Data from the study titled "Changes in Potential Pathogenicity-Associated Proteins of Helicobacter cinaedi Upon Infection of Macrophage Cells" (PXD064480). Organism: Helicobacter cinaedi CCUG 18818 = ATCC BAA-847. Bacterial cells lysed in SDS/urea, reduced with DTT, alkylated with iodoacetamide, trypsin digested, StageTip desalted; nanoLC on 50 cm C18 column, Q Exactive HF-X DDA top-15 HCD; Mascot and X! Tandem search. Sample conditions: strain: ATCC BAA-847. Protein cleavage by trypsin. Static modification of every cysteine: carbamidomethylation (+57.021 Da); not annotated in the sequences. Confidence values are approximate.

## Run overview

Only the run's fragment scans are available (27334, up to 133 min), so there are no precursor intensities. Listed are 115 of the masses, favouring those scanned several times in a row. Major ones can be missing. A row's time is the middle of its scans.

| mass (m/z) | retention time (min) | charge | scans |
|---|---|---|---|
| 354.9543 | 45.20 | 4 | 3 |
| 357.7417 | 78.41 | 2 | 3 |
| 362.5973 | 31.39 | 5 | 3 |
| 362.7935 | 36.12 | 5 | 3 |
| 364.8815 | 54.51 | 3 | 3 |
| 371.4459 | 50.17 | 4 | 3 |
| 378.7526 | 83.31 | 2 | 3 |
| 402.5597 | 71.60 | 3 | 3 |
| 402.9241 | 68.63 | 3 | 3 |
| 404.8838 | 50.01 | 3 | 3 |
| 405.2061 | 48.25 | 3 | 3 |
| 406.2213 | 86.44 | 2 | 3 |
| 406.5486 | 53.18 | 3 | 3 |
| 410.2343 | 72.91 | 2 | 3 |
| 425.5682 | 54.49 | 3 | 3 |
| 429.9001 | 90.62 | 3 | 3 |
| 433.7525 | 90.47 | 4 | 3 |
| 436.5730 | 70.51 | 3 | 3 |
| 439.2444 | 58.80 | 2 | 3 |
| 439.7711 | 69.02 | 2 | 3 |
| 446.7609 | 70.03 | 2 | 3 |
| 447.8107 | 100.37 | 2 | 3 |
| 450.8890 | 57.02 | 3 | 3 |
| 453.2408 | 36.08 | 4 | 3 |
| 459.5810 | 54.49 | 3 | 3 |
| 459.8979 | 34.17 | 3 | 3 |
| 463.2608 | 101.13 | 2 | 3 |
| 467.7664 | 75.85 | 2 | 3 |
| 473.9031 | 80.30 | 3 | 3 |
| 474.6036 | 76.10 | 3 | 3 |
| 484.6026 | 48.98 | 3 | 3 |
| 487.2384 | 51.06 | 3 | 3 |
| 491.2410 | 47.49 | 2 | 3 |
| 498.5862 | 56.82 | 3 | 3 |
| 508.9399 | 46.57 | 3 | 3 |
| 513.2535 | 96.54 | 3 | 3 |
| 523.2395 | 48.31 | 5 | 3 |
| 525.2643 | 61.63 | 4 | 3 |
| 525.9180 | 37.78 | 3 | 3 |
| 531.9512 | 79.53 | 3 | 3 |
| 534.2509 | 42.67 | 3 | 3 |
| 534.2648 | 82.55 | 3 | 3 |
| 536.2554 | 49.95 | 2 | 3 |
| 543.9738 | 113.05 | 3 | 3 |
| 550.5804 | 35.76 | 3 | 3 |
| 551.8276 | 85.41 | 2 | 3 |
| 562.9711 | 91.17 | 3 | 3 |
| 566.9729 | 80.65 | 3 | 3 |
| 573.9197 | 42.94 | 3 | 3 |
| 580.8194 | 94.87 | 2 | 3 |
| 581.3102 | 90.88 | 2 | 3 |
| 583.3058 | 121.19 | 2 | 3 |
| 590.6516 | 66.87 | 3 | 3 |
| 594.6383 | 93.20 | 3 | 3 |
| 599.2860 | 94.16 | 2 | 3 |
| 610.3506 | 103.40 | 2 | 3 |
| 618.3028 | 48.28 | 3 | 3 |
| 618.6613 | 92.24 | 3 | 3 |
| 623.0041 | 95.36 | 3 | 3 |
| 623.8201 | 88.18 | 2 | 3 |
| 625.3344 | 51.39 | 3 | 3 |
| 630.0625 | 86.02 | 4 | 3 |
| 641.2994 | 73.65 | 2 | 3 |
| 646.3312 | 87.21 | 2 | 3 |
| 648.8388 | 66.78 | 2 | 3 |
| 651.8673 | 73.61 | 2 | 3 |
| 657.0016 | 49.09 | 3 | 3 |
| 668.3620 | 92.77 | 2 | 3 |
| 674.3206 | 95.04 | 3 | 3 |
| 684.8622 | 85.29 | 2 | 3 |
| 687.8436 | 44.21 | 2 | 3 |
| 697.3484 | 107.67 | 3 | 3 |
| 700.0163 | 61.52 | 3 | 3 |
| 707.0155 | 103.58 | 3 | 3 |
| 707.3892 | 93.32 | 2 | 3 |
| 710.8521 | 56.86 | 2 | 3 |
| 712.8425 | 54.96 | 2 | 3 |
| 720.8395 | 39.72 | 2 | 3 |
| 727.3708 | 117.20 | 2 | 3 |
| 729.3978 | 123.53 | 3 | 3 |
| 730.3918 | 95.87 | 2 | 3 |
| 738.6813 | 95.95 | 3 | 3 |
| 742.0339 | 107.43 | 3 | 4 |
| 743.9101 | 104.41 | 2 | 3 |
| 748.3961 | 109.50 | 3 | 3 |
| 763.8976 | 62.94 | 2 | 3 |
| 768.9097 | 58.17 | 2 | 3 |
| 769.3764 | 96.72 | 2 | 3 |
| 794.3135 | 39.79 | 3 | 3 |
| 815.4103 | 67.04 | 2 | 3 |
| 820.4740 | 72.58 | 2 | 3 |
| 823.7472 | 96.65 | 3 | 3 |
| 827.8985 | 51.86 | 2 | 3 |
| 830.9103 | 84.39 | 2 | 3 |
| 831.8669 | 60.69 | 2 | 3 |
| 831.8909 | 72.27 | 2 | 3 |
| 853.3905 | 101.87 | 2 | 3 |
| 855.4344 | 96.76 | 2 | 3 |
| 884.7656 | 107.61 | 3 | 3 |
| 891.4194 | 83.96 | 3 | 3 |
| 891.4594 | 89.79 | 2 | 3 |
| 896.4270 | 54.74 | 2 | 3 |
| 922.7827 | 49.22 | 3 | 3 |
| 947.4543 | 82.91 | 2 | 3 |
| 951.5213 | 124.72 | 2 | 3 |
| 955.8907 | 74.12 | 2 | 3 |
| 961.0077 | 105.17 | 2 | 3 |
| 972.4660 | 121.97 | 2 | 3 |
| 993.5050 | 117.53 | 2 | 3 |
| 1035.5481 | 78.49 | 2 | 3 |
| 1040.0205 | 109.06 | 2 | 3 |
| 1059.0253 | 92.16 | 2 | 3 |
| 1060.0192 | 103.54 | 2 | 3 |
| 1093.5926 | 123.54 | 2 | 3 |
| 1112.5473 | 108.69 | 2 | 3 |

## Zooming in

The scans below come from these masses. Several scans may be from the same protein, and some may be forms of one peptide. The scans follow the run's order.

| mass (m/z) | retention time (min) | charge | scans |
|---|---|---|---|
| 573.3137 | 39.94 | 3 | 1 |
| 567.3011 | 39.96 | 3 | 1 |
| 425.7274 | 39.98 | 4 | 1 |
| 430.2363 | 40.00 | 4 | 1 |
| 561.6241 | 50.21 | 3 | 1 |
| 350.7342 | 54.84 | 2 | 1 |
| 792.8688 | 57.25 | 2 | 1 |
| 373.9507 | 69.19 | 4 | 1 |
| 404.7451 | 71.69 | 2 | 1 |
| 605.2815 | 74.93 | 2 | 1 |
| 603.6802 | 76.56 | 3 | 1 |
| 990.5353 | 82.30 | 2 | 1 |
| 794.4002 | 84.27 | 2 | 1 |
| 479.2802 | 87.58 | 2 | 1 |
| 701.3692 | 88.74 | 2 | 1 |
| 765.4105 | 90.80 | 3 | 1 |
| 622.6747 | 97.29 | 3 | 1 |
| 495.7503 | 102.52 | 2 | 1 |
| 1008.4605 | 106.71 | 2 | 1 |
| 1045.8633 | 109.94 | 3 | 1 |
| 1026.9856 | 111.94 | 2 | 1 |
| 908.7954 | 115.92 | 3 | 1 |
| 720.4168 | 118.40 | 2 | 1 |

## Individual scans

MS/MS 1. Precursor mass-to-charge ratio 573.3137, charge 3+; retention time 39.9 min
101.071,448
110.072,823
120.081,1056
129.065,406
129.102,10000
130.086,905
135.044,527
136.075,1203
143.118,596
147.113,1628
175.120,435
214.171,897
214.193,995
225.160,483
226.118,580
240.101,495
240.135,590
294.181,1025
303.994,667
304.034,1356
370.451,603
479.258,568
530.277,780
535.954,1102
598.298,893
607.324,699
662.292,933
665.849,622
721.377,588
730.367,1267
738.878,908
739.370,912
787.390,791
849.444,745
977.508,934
Annotated peaks: 101.071: imm Q | 120.081: imm F | 129.102: y1-H2O | 130.086: y1-NH3 | 147.113: y1 | 214.193: a2 | 225.160: b2-NH3 | 240.135: y4²⁺ | 294.181: y2 | 479.258: y4 | 607.324: y5 | 665.849: y11-NH3²⁺ | 730.367: y12-NH3²⁺ | 738.878: y12²⁺ | 849.444: y7 | 977.508: y8
Peptide call: LKEQNKQELQNAFK - secure, 99%
From: RmuC domain protein (HCBAA847_1154, A0AAI8MMS1)

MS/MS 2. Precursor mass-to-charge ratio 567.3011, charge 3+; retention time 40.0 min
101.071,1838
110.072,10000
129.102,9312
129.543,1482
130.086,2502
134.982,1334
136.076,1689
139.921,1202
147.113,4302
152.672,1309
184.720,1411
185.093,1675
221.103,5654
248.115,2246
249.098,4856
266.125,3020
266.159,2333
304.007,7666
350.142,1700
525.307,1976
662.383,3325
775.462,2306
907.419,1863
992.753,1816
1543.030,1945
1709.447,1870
Annotated peaks: 101.071: a1 | 110.072: imm H | 129.102: y1-H2O | 130.086: y1-NH3 | 147.113: y1 | 248.115: b2-H2O | 249.098: b2-NH3 | 266.125: b2 | 350.142: b3-NH3 | 525.307: y4 | 662.383: y5 | 775.462: y6 | 907.419: b8-H2O
Peptide call: QHTSLETQIHQLHK - probable, 90%
From: RmuC domain protein (HCBAA847_1154, A0AAI8MMS1)

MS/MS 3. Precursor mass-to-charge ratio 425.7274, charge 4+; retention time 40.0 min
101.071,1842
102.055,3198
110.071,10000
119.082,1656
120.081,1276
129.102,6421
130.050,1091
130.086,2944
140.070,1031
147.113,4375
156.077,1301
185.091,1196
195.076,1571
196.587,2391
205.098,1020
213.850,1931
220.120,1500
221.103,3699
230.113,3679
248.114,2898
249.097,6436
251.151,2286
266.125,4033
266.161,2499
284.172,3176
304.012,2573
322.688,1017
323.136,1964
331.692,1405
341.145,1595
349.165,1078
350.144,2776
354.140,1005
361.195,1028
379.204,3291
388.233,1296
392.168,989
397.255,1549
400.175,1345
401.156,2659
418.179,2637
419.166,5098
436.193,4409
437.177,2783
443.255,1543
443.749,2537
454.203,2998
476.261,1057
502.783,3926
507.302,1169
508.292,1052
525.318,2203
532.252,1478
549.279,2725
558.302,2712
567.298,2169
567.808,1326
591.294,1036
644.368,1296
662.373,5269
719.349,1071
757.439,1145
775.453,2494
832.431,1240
The same neutral mass as scan 2, at another charge and at about the same time. Shared peaks include that scan's b2, y1, y4, y5 and y6.
Annotated peaks: 101.071: a1 | 102.055: imm E | 110.071: imm H | 129.102: y1-H2O | 130.086: y1-NH3 | 147.113: y1 | 230.113: int. TQ | 248.114: b2-H2O | 249.097: b2-NH3 | 251.151: int. IH | 266.125: b2 | 266.161: y2-H2O | 284.172: y2 | 331.692: y5²⁺ | 349.165: b3-H2O | 350.144: b3-NH3 | 388.233: y6²⁺ | 397.255: y3 | 436.193: b4-H2O | 437.177: b4-NH3 | 443.749: y7-NH3²⁺ | 454.203: b4 | 502.783: y8²⁺ | 507.302: y4-H2O | 508.292: y4-NH3 | 525.318: y4 | 549.279: b5-H2O | 558.302: y9-H2O²⁺ | 567.298: precursor³⁺ | 662.373: y5 | 775.453: y6
Peptide call: QHTSLETQIHQLHK - secure, 99%
From: RmuC domain protein (HCBAA847_1154, A0AAI8MMS1)

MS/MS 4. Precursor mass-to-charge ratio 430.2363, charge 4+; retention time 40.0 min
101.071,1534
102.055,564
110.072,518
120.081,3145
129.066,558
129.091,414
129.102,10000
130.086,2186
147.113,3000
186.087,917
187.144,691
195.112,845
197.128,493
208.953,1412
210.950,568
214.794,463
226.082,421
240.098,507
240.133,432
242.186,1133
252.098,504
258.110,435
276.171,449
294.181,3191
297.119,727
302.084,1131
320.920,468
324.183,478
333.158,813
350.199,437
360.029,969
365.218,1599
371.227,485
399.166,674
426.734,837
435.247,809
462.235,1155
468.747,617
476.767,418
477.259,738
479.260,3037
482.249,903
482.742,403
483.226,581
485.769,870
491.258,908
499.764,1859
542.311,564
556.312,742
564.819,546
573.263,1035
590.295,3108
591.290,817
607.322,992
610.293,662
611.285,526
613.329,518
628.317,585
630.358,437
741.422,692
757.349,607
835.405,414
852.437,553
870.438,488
Same neutral mass as scan 1, in a different charge state and at about the same time. The peaks in common include that scan's y1, y2, y4, y4²⁺ and y5.
Annotated peaks: 101.071: imm Q | 102.055: imm E | 120.081: imm F | 129.102: y1-H2O | 130.086: y1-NH3 | 147.113: y1 | 186.087: int. NA | 240.098: int. EQ-H2O | 240.133: y4²⁺ | 242.186: b2 | 258.110: int. EQ | 276.171: y2-H2O | 294.181: y2 | 333.158: int. NAF | 365.218: y3 | 371.227: b3 | 426.734: b7-NH3²⁺ | 435.247: b7²⁺ | 462.235: y4-NH3 | 479.260: y4 | 491.258: b8-NH3²⁺ | 499.764: b8²⁺ | 556.312: b9²⁺ | 590.295: y5-NH3 | 607.322: y5 | 613.329: b5 | 741.422: b6
Peptide call: LKEQNKQELQNAFK - secure, 99%
From: RmuC domain protein (HCBAA847_1154, A0AAI8MMS1)

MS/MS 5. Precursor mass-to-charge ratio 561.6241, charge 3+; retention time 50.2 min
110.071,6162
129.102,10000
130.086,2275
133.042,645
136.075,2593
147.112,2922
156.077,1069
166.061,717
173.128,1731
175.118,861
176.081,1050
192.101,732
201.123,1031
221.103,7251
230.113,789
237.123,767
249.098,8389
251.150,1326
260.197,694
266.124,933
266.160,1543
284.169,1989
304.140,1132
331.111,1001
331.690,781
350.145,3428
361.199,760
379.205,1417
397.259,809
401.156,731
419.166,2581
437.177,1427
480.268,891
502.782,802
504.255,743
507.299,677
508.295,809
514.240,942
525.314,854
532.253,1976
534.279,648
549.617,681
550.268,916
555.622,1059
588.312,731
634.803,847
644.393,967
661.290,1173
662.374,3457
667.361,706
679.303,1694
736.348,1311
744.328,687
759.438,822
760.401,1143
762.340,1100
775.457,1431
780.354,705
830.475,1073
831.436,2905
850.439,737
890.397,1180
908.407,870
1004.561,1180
Compared with scan 3, the neutral mass is about 17.03 Da lighter. The peaks in common include scan 3's y1, y2, y3, y4, y5, y5²⁺, y6 and y8²⁺. Moved by the same mass: scan 3's b2 to 249.098, b4 to 437.177.
Annotated peaks: 110.071: imm H | 129.102: y1-H2O | 130.086: y1-NH3 | 147.112: y1 | 173.128: int. SL-CO | 201.123: int. SL | 221.103: a2 | 230.113: int. TQ | 249.098: b2 | 251.150: int. IH | 266.124: int. HQ | 266.160: y2-H2O | 284.169: y2 | 331.690: y5²⁺ | 350.145: b3 | 379.205: int. QIH | 397.259: y3 | 419.166: b4-H2O | 437.177: b4 | 502.782: y8²⁺ | 507.299: y4-H2O | 525.314: y4 | 532.253: b5-H2O | 550.268: b5 | 555.622: precursor-H2O³⁺ | 634.803: b11-H2O²⁺ | 661.290: b6-H2O | 662.374: y5 | 667.361: y11²⁺ | 679.303: b6 | 762.340: b7-H2O | 775.457: y6 | 780.354: b7 | 890.397: b8-H2O | 908.407: b8 | 1004.561: y8
Peptide call: [Gln->pyro-Glu]-QHTSLETQIHQLHK - secure, 99%
From: RmuC domain protein (HCBAA847_1154, A0AAI8MMS1)

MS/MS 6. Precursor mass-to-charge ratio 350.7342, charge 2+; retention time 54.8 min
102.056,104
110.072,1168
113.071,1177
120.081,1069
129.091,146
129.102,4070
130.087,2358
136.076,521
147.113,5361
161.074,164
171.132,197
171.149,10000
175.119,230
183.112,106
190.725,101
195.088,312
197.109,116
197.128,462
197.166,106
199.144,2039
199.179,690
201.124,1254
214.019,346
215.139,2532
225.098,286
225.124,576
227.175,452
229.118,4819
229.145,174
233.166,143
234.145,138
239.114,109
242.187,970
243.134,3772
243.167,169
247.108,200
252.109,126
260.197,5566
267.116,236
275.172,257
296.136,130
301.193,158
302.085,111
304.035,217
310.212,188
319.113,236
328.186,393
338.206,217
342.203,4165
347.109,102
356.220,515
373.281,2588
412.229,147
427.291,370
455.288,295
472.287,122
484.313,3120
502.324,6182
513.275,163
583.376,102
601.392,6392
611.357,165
Annotated peaks: no ion series assigned
Peptide call: unidentified

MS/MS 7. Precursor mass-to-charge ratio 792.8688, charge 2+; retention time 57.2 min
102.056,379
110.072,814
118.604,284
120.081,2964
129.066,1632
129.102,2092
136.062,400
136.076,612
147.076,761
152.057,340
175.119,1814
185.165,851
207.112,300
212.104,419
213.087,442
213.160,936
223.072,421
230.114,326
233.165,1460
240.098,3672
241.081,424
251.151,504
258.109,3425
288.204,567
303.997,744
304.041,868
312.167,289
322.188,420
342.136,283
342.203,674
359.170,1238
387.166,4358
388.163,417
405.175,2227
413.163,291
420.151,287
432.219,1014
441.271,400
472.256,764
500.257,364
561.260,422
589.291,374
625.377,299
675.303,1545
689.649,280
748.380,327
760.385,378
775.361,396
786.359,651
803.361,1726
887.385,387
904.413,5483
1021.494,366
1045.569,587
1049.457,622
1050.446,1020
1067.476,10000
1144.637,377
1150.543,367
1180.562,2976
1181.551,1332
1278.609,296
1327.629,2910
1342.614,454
Annotated peaks: 102.056: a1 | 120.081: imm F | 136.076: imm Y | 175.119: y1 | 230.114: a2 | 240.098: b2-H2O | 241.081: b2-NH3 | 258.109: b2 | 387.166: b3-H2O | 405.175: b3 | 432.219: y3 | 500.257: b4-H2O | 561.260: y4 | 675.303: y5 | 803.361: y6 | 887.385: y7-NH3 | 904.413: y7 | 1049.457: y8-H2O | 1050.446: y8-NH3 | 1067.476: y8 | 1180.562: y9 | 1327.629: y10
Peptide call: EQFIYTQNEQER - secure, 99%
From: RmuC domain protein (HCBAA847_1154, A0AAI8MMS1)

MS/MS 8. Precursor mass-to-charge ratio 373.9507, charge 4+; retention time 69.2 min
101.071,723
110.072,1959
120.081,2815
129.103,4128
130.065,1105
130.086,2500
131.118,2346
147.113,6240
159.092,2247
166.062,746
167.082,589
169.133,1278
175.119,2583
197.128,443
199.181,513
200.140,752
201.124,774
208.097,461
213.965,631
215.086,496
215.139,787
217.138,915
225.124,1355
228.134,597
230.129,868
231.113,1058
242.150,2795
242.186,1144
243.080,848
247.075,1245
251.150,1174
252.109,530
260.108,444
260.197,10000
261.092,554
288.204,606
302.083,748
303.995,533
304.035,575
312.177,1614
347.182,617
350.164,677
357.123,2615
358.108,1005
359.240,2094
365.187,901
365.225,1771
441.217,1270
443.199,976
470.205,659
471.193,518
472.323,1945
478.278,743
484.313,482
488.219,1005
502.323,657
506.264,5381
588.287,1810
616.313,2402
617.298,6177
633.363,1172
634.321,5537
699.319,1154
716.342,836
Annotated peaks: 101.071: imm Q | 110.072: imm H | 120.081: imm F | 159.092: imm W | 175.119: y1 | 199.181: a2 | 312.177: y2 | 350.164: y5-NH3²⁺ | 441.217: y3 | 443.199: y6-NH3²⁺ | 478.278: b4 | 588.287: y4 | 699.319: y5-NH3 | 716.342: y5
Peptide call: IIHNLWQFEHR - secure, 99%
From: RmuC domain protein (HCBAA847_1154, A0AAI8MMS1)

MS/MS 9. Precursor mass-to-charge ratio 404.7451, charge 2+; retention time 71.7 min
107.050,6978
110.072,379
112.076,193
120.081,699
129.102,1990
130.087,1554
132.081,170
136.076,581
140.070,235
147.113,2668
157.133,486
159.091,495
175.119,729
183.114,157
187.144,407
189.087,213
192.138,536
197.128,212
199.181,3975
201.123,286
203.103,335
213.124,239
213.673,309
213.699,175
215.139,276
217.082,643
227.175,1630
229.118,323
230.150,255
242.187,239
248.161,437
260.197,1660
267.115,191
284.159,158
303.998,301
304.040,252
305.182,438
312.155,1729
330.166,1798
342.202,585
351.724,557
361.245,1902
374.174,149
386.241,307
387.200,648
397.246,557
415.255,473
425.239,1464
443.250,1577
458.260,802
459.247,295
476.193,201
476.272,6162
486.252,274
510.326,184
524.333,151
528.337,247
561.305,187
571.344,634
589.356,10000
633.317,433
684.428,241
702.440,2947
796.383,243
Annotated peaks: no ion series assigned
Peptide call: unknown

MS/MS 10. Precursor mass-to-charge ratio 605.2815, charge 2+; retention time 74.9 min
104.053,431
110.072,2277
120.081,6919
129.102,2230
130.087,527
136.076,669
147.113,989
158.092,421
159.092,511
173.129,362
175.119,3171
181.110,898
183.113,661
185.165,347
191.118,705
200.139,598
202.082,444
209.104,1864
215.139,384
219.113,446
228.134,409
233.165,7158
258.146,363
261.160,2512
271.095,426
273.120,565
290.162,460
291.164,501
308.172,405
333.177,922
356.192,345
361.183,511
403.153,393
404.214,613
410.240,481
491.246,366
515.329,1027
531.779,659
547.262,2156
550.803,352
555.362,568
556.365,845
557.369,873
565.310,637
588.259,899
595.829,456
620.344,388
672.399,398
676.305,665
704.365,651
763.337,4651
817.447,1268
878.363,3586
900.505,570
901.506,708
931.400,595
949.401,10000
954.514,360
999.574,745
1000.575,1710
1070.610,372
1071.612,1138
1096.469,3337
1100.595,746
Annotated peaks: 120.081: imm F | 158.092: y1-NH3 | 159.092: imm W | 175.119: y1 | 191.118: int. FA-CO | 219.113: int. FA | 233.165: a2 | 261.160: b2 | 273.120: y2-NH3 | 361.183: y3 | 547.262: y4 | 676.305: y5 | 763.337: y6 | 878.363: y7 | 949.401: y8 | 1096.469: y9
Peptide call: IFADSEWADR - secure, 99%
From: Outer membrane protein (HCBAA847_1139, A0AAI8MMR1)

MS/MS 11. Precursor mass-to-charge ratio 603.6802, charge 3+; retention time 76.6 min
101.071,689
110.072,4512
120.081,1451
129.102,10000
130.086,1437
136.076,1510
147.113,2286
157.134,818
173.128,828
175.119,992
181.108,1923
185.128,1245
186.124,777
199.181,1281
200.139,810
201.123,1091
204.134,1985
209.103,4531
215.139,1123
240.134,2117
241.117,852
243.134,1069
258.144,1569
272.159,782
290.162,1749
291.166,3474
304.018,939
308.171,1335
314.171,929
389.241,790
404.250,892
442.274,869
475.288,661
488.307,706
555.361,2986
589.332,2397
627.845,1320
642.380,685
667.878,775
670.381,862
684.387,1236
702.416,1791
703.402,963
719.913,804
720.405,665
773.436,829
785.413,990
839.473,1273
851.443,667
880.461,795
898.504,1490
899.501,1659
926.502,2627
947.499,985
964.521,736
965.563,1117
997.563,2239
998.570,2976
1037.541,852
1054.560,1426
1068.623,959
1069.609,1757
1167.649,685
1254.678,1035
Annotated peaks: 101.071: imm Q | 110.072: imm H | 129.102: y1-H2O | 130.086: y1-NH3 | 147.113: y1 | 157.134: int. LA-CO | 173.128: int. LS-CO | 185.128: int. LA | 186.124: y2-H2O | 201.123: int. LS | 204.134: y2 | 215.139: int. EL-CO | 240.134: b2-H2O | 241.117: b2-NH3 | 243.134: int. EL | 258.144: b2 | 272.159: int. ALS | 291.166: y3 | 314.171: int. ELA | 404.250: y4 | 475.288: y5 | 589.332: y6 | 627.845: y12²⁺ | 642.380: b6 | 667.878: b12²⁺ | 684.387: y13²⁺ | 702.416: y7 | 703.402: b13²⁺ | 719.913: y14²⁺ | 839.473: y8 | 926.502: y9 | 1037.541: y10-NH3 | 1054.560: y10 | 1167.649: y11 | 1254.678: y12
Peptide call: KELALSIQSHINALSGK - secure, 99%
From: RmuC domain protein (HCBAA847_1154, A0AAI8MMS1)

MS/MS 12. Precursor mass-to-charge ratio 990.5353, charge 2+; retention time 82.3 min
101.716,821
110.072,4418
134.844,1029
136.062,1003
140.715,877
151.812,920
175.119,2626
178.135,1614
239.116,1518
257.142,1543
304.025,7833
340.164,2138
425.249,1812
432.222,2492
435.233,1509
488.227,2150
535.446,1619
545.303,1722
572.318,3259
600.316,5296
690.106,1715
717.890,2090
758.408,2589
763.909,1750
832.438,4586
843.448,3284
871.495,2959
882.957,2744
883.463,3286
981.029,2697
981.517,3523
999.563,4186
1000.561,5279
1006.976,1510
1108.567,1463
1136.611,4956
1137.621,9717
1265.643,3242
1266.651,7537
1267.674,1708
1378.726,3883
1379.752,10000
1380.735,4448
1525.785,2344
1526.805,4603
Annotated peaks: no ion series assigned
Peptide call: unassigned

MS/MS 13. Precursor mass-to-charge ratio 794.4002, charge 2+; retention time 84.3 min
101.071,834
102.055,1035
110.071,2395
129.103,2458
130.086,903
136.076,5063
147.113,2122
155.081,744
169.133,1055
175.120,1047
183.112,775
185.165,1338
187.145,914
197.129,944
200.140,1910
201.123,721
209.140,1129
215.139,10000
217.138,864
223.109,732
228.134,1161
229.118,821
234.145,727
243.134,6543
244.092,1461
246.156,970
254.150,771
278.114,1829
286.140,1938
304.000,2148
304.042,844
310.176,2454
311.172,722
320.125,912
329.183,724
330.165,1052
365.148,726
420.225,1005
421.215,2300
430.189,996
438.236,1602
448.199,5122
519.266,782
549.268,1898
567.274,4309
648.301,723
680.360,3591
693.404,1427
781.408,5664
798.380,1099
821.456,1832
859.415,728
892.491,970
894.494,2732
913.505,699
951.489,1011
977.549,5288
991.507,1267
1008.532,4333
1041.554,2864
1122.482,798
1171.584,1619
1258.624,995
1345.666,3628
Annotated peaks: 101.071: imm Q | 102.055: imm E | 129.103: y1-H2O | 130.086: y1-NH3 | 136.076: imm Y | 147.113: y1 | 200.140: int. NL-CO | 215.139: a2 | 228.134: int. NL | 243.134: b2 | 278.114: int. YN | 310.176: y2 | 311.172: int. NLT-H2O | 329.183: int. NLT | 330.165: b3 | 365.148: int. SYN | 420.225: y3-H2O | 421.215: y3-NH3 | 438.236: y3 | 549.268: y4-H2O | 567.274: y4 | 680.360: y5 | 781.408: y6 | 894.494: y7 | 991.507: y8-NH3 | 1008.532: y8 | 1171.584: y9 | 1258.624: y10 | 1345.666: y11
Peptide call: LESSYNLTLEQYK - secure, 99%
From: RmuC domain protein (HCBAA847_1154, A0AAI8MMS1)

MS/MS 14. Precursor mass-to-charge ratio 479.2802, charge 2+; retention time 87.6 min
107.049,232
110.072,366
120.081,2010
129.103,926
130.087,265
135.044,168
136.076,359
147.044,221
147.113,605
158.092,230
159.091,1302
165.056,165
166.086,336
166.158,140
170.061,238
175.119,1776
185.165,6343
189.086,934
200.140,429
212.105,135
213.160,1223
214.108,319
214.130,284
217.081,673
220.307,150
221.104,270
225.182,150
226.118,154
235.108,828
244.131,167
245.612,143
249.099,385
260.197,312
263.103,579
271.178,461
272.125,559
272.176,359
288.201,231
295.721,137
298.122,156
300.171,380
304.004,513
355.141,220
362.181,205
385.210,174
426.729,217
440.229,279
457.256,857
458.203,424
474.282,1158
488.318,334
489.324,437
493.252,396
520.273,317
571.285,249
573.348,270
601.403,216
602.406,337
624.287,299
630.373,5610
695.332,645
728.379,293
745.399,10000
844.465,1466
Annotated peaks: 158.092: y1-NH3 | 159.091: imm W | 175.119: y1 | 185.165: a2 | 213.160: b2 | 271.178: y2-NH3 | 272.125: int. VDG | 272.176: int. WL-CO | 288.201: y2 | 300.171: int. WL | 385.210: b4 | 457.256: y3-NH3 | 458.203: int. DGVW | 474.282: y3 | 573.348: y4 | 630.373: y5 | 728.379: y6-NH3 | 745.399: y6 | 844.465: y7
Peptide call: LVDGVWLR - secure, 99%
From: Outer membrane protein (HCBAA847_1139, A0AAI8MMR1)

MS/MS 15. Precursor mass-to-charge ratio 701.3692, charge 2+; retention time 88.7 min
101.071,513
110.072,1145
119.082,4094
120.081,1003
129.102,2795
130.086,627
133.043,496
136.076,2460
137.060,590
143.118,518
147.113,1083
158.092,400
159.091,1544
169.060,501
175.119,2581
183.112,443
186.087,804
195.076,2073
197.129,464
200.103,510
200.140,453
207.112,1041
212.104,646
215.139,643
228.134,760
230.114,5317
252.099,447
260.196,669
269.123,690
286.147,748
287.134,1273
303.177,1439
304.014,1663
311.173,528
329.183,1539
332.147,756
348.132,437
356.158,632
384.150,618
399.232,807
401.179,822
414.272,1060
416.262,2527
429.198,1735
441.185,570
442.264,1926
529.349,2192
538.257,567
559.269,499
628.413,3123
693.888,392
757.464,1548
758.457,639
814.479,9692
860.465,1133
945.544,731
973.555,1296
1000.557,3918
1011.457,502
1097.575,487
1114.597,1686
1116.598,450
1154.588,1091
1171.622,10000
Annotated peaks: 101.071: imm Q | 158.092: y1-NH3 | 159.091: imm W | 175.119: y1 | 186.087: int. QG | 212.104: b2-H2O | 230.114: b2 | 269.123: b3-H2O | 286.147: y2-NH3 | 287.134: b3 | 303.177: y2 | 384.150: b4-NH3 | 399.232: y3-NH3 | 401.179: b4 | 416.262: y3 | 529.349: y4 | 628.413: y5 | 757.464: y6 | 814.479: y7 | 1000.557: y8 | 1097.575: y9-NH3 | 1114.597: y9 | 1154.588: y10-NH3 | 1171.622: y10
Peptide call: TQGNWGEVILQR with an M+1 precursor - secure, 99%
From: RmuC domain protein (HCBAA847_1154, A0AAI8MMS1)

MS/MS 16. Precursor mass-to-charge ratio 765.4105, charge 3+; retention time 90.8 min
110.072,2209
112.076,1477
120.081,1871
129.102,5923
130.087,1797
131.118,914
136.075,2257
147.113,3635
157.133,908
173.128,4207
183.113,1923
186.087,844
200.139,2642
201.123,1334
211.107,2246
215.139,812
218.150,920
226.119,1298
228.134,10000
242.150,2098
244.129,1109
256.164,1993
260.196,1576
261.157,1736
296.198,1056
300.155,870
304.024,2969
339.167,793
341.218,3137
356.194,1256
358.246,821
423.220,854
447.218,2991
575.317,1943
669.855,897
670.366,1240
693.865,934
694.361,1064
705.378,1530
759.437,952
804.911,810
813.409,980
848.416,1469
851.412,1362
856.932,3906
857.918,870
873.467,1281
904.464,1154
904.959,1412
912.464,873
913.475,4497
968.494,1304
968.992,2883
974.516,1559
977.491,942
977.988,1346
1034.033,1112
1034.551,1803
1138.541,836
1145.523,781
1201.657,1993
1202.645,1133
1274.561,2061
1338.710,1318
Annotated peaks: 110.072: imm H | 129.102: y1-H2O | 130.087: y1-NH3 | 147.113: y1 | 173.128: int. LS-CO | 183.113: int. LS-H2O | 186.087: int. NA | 200.139: a2 | 201.123: int. LS | 211.107: b2-NH3 | 215.139: int. LT | 228.134: b2 | 242.150: int. LQ | 244.129: y2-NH3 | 261.157: y2 | 341.218: b3 | 356.194: int. NLQ | 447.218: y4 | 575.317: y5 | 669.855: y12²⁺ | 705.378: y13²⁺ | 759.437: y7 | 804.911: y15-NH3²⁺ | 813.409: y15²⁺ | 848.416: y16-NH3²⁺ | 856.932: y16²⁺ | 873.467: y8 | 904.464: y17-H2O²⁺ | 904.959: y17-NH3²⁺ | 913.475: y17²⁺ | 968.494: y18-H2O²⁺ | 968.992: y18-NH3²⁺ | 974.516: y9 | 977.491: y18²⁺ | 977.988: y18²⁺ 13C | 1034.033: y19²⁺ | 1201.657: y11 | 1338.710: y12
Peptide call: LNLQLSTDAHNLTNALKGENK - secure, 99%
From: RmuC domain protein (HCBAA847_1154, A0AAI8MMS1)

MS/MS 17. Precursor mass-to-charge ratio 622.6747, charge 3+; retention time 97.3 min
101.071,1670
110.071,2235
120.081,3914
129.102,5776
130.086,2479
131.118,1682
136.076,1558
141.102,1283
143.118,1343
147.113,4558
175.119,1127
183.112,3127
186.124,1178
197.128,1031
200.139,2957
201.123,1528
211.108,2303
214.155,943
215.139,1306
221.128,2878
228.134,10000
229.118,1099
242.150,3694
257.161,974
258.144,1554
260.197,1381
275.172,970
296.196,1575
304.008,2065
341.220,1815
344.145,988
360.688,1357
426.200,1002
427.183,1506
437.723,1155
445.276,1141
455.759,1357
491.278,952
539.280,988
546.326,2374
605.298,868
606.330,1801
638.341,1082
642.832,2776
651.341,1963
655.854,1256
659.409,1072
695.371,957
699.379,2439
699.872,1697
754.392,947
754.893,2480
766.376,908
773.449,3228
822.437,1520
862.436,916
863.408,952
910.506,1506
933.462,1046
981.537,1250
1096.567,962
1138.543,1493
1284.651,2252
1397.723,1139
Against scan 16, this peptide measures about 428.21 Da lighter. The peaks in common include scan 16's b2, b3 and y1. Shifted by that mass, divided by the ion's charge: that scan's y11 to 773.449 (y7 here), y12 to 910.506 (y8 here), y12²⁺ to 455.759 (y8²⁺ here), y13²⁺ to 491.278 (y9²⁺ here), y16²⁺ to 642.832 (y12²⁺ here).
Annotated peaks: 101.071: imm Q | 110.071: imm H | 129.102: y1-H2O | 130.086: y1-NH3 | 147.113: y1 | 183.112: int. LS-H2O | 197.128: int. LT-H2O | 200.139: a2 | 201.123: int. LS | 211.108: b2-NH3 | 214.155: int. LQ-CO | 215.139: int. LT | 228.134: b2 | 242.150: int. LQ | 260.197: y2 | 341.220: b3 | 445.276: y4 | 455.759: y8²⁺ | 491.278: y9²⁺ | 546.326: y5 | 642.832: y12²⁺ | 659.409: y6 | 699.379: y13²⁺ | 754.392: y14-H2O²⁺ | 754.893: y14-NH3²⁺ | 773.449: y7 | 910.506: y8 | 981.537: y9 | 1096.567: y10 | 1284.651: y12 | 1397.723: y13
Peptide call: LNLQLSTDAHNLTNALK - secure, 99%
From: RmuC domain protein (HCBAA847_1154, A0AAI8MMS1)

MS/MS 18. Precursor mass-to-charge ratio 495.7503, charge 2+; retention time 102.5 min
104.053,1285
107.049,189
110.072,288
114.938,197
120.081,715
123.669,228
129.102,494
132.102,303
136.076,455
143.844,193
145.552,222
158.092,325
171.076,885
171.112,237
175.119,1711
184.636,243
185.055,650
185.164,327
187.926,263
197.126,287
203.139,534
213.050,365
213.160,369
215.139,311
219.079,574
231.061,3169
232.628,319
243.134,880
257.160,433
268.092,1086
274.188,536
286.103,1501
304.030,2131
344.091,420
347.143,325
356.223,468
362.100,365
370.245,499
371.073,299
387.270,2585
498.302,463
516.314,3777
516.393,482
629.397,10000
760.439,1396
Annotated peaks: no ion series assigned
Peptide call: no peptide assigned

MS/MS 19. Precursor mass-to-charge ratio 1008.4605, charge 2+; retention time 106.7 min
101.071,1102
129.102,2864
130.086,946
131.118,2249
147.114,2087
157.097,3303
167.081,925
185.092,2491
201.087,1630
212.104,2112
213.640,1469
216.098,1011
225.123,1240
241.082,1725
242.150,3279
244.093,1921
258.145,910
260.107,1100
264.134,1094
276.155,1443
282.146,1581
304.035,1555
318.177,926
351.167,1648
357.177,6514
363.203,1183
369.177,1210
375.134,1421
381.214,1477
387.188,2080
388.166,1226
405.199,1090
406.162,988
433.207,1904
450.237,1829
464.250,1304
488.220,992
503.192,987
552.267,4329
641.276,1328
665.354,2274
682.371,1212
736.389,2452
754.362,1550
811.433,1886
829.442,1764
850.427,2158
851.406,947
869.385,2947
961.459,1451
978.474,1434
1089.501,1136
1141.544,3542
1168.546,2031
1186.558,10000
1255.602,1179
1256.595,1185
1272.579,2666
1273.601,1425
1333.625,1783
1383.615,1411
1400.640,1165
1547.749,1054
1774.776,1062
Annotated peaks: 101.071: imm Q | 129.102: y1-H2O | 130.086: y1-NH3 | 147.114: y1 | 225.123: b2-NH3 | 242.150: b2 | 258.145: y2-H2O | 276.155: y2 | 357.177: b3 | 375.134: int. QDM | 387.188: y3-H2O | 388.166: y3-NH3 | 405.199: y3 | 406.162: int. FEE | 488.220: b4 | 503.192: int. QDMQ | 552.267: y4 | 665.354: y5 | 736.389: y6 | 850.427: y7 | 961.459: y8-NH3 | 978.474: y8 | 1141.544: y9 | 1272.579: y10 | 1383.615: y11-NH3 | 1400.640: y11 | 1774.776: y14
Peptide call: LQDMQQMYQNALFEEK - secure, 99%
From: RmuC domain protein (HCBAA847_1154, A0AAI8MMS1)

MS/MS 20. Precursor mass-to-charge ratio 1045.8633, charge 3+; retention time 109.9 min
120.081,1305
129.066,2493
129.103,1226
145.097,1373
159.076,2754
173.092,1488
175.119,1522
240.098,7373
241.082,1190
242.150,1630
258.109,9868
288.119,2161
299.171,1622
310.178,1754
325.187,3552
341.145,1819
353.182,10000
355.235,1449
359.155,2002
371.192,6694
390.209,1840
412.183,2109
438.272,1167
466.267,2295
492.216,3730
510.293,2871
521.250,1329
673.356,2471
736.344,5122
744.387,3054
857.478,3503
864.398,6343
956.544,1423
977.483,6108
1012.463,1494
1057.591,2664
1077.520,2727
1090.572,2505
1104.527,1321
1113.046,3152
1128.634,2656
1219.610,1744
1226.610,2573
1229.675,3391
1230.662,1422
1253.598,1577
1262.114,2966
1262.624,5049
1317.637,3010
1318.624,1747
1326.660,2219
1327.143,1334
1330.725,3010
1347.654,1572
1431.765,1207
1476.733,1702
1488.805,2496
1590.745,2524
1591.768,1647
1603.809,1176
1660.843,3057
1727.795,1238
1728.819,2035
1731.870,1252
Annotated peaks: 175.119: y1 | 240.098: b2-H2O | 241.082: b2-NH3 | 242.150: int. QL | 258.109: b2 | 299.171: int. ANL | 353.182: b3-H2O | 355.235: int. QLL | 371.192: b3 | 390.209: y3 | 466.267: b4-H2O | 521.250: y4 | 736.344: y6 | 864.398: y7 | 977.483: y8 | 1012.463: y17-NH3²⁺ | 1077.520: y18²⁺ | 1090.572: y9 | 1104.527: y19-NH3²⁺ | 1113.046: y19²⁺ | 1219.610: y10 | 1226.610: y21²⁺ | 1253.598: y22-NH3²⁺ | 1262.114: y22²⁺ | 1262.624: y22²⁺ 13C | 1317.637: y23-NH3²⁺ | 1347.654: y11 | 1476.733: y12 | 1590.745: y13 | 1727.795: y14
Peptide call: EQLLQANLALQNAHNEQEILQSQMSQR with an M+1 precursor - secure, 98%
From: RmuC domain protein (HCBAA847_1154, A0AAI8MMS1)

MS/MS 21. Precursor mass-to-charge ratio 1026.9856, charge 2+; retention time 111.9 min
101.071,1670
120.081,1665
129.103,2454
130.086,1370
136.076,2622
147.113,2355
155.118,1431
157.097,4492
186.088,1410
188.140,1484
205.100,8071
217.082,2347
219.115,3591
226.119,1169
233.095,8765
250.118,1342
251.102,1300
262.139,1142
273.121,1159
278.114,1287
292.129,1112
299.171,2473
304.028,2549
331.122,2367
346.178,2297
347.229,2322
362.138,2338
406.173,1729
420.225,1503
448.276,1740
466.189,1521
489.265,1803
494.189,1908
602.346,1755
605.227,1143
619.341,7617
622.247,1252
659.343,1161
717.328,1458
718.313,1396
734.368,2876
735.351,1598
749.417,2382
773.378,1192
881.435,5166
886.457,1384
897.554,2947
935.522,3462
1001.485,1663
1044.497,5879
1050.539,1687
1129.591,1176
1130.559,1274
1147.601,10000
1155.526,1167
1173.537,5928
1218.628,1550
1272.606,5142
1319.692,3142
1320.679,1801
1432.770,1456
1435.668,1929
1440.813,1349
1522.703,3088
Annotated peaks: 101.071: imm Q | 120.081: imm F | 129.103: y1-H2O | 130.086: y1-NH3 | 136.076: imm Y | 147.113: y1 | 186.088: int. GQ | 205.100: a2 | 233.095: b2 | 251.102: int. SY | 273.121: int. GQS | 299.171: int. LGQ | 346.178: b3 | 347.229: y3 | 448.276: y4 | 619.341: y6 | 734.368: y7 | 881.435: y8 | 1044.497: y9 | 1155.526: y10-H2O | 1173.537: y10 | 1272.606: y11 | 1435.668: y12 | 1522.703: y13
Peptide call: TMLGQSYVEYFDGNTSIK - secure, 99%
From: Outer membrane protein (HCBAA847_1139, A0AAI8MMR1)

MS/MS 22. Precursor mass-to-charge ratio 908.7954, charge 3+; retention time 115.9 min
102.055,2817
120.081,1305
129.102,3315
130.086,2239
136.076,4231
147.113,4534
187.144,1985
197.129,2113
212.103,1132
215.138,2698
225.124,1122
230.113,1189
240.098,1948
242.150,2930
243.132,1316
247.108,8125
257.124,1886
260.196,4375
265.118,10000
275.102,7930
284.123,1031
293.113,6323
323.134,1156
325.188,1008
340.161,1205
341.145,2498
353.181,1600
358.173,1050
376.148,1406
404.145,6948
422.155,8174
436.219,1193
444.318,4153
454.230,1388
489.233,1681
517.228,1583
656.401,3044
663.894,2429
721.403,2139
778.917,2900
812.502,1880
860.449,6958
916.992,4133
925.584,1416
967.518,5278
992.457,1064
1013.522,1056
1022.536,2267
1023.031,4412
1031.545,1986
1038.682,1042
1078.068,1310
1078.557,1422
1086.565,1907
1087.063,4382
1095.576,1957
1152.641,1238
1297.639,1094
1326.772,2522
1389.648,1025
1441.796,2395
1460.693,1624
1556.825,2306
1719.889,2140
Annotated peaks: 102.055: a1 | 129.102: y1-H2O | 130.086: y1-NH3 | 136.076: imm Y | 147.113: y1 | 187.144: y3²⁺ | 197.129: int. TL-H2O | 212.103: int. QT-H2O | 215.138: int. TL | 225.124: int. EI-H2O | 230.113: int. QT | 242.150: int. IQ | 243.132: int. EI | 257.124: int. QQ | 260.196: y2 | 265.118: a2 | 275.102: b2-H2O | 284.123: int. PDA | 293.113: b2 | 340.161: int. QQT-H2O | 358.173: int. QQT | 404.145: b3-H2O | 422.155: b3 | 444.318: y4 | 517.228: b4-H2O | 656.401: y6 | 663.894: y12²⁺ | 721.403: y13²⁺ | 778.917: y14²⁺ | 812.502: y7 | 860.449: y15²⁺ | 916.992: y16²⁺ | 925.584: y8 | 967.518: y17²⁺ | 1022.536: y18-H2O²⁺ | 1023.031: y18-NH3²⁺ | 1031.545: y18²⁺ | 1086.565: y19-H2O²⁺ | 1087.063: y19-NH3²⁺ | 1095.576: y19²⁺ | 1326.772: y12 | 1441.796: y13 | 1556.825: y14 | 1719.889: y15
Peptide call: EYEIQQTLYDDSSNLLRPDAIIK - secure, 99%
From: RmuC domain protein (HCBAA847_1154, A0AAI8MMS1)

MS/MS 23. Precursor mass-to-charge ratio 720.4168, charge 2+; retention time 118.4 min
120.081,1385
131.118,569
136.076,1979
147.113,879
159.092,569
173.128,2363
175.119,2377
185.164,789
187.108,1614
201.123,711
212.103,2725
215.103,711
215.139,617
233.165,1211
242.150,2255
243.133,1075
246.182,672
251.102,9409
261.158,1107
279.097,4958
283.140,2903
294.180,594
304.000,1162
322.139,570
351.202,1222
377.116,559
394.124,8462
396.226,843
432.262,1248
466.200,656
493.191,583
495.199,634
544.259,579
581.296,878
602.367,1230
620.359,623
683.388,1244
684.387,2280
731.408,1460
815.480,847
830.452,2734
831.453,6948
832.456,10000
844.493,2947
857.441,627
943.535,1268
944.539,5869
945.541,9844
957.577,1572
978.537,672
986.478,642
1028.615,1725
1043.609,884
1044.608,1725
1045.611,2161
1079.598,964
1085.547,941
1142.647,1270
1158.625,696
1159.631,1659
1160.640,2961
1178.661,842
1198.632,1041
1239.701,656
Annotated peaks: 147.113: y1 | 159.092: imm W | 173.128: a2 | 201.123: b2 | 246.182: y2 | 432.262: y3 | 602.367: y5 | 620.359: y11²⁺ | 731.408: y6 | 844.493: y7 | 957.577: y8 | 1028.615: y9 | 1142.647: y10 | 1239.701: y11
Peptide call: SLPNALIEGLWVK - probable, 90%
From: Outer membrane protein (HCBAA847_1139, A0AAI8MMR1)

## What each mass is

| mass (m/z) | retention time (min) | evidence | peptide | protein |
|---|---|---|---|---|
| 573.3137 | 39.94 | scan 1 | LKEQNKQELQNAFK | RmuC domain protein (A0AAI8MMS1) |
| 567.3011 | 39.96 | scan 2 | QHTSLETQIHQLHK | RmuC domain protein (A0AAI8MMS1) |
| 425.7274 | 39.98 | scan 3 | QHTSLETQIHQLHK | RmuC domain protein (A0AAI8MMS1) |
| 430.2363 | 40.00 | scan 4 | LKEQNKQELQNAFK | RmuC domain protein (A0AAI8MMS1) |
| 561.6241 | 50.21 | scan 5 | [Gln->pyro-Glu]-QHTSLETQIHQLHK | RmuC domain protein (A0AAI8MMS1) |
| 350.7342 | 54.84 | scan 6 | unlabelled | - |
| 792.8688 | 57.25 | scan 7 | EQFIYTQNEQER | RmuC domain protein (A0AAI8MMS1) |
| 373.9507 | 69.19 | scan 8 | IIHNLWQFEHR | RmuC domain protein (A0AAI8MMS1) |
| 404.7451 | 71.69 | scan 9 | unlabelled | - |
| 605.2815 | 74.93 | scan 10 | IFADSEWADR | Outer membrane protein (A0AAI8MMR1) |
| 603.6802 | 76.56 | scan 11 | KELALSIQSHINALSGK | RmuC domain protein (A0AAI8MMS1) |
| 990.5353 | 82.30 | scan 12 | unlabelled | - |
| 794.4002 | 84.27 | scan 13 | LESSYNLTLEQYK | RmuC domain protein (A0AAI8MMS1) |
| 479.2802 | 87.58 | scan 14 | LVDGVWLR | Outer membrane protein (A0AAI8MMR1) |
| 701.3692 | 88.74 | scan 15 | TQGNWGEVILQR with an M+1 precursor | RmuC domain protein (A0AAI8MMS1) |
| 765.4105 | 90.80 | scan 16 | LNLQLSTDAHNLTNALKGENK | RmuC domain protein (A0AAI8MMS1) |
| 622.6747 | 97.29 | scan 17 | LNLQLSTDAHNLTNALK | RmuC domain protein (A0AAI8MMS1) |
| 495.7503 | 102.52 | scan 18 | unlabelled | - |
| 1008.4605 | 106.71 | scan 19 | LQDMQQMYQNALFEEK | RmuC domain protein (A0AAI8MMS1) |
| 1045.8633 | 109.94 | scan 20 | EQLLQANLALQNAHNEQEILQSQMSQR with an M+1 precursor | RmuC domain protein (A0AAI8MMS1) |
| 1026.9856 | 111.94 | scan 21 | TMLGQSYVEYFDGNTSIK | Outer membrane protein (A0AAI8MMR1) |
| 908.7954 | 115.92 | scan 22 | EYEIQQTLYDDSSNLLRPDAIIK | RmuC domain protein (A0AAI8MMS1) |
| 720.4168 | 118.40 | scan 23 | SLPNALIEGLWVK | Outer membrane protein (A0AAI8MMR1) |

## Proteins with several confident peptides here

- Scans 1, 2, 3, 4, 5, 7, 8, 11, 13, 15, 16, 17, 19, 20 and 22: 12 peptides of RmuC domain protein (HCBAA847_1154, A0AAI8MMS1). These scans cover residues 29-84, 96-121, 167-213, 225-247, 286-302 and 359-369 of its 447 residues.
- Scans 10, 14, 21 and 23: 4 peptides of Outer membrane protein (HCBAA847_1139, A0AAI8MMR1). These scans cover residues 129-146, 150-167 and 170-182 of its 418 residues.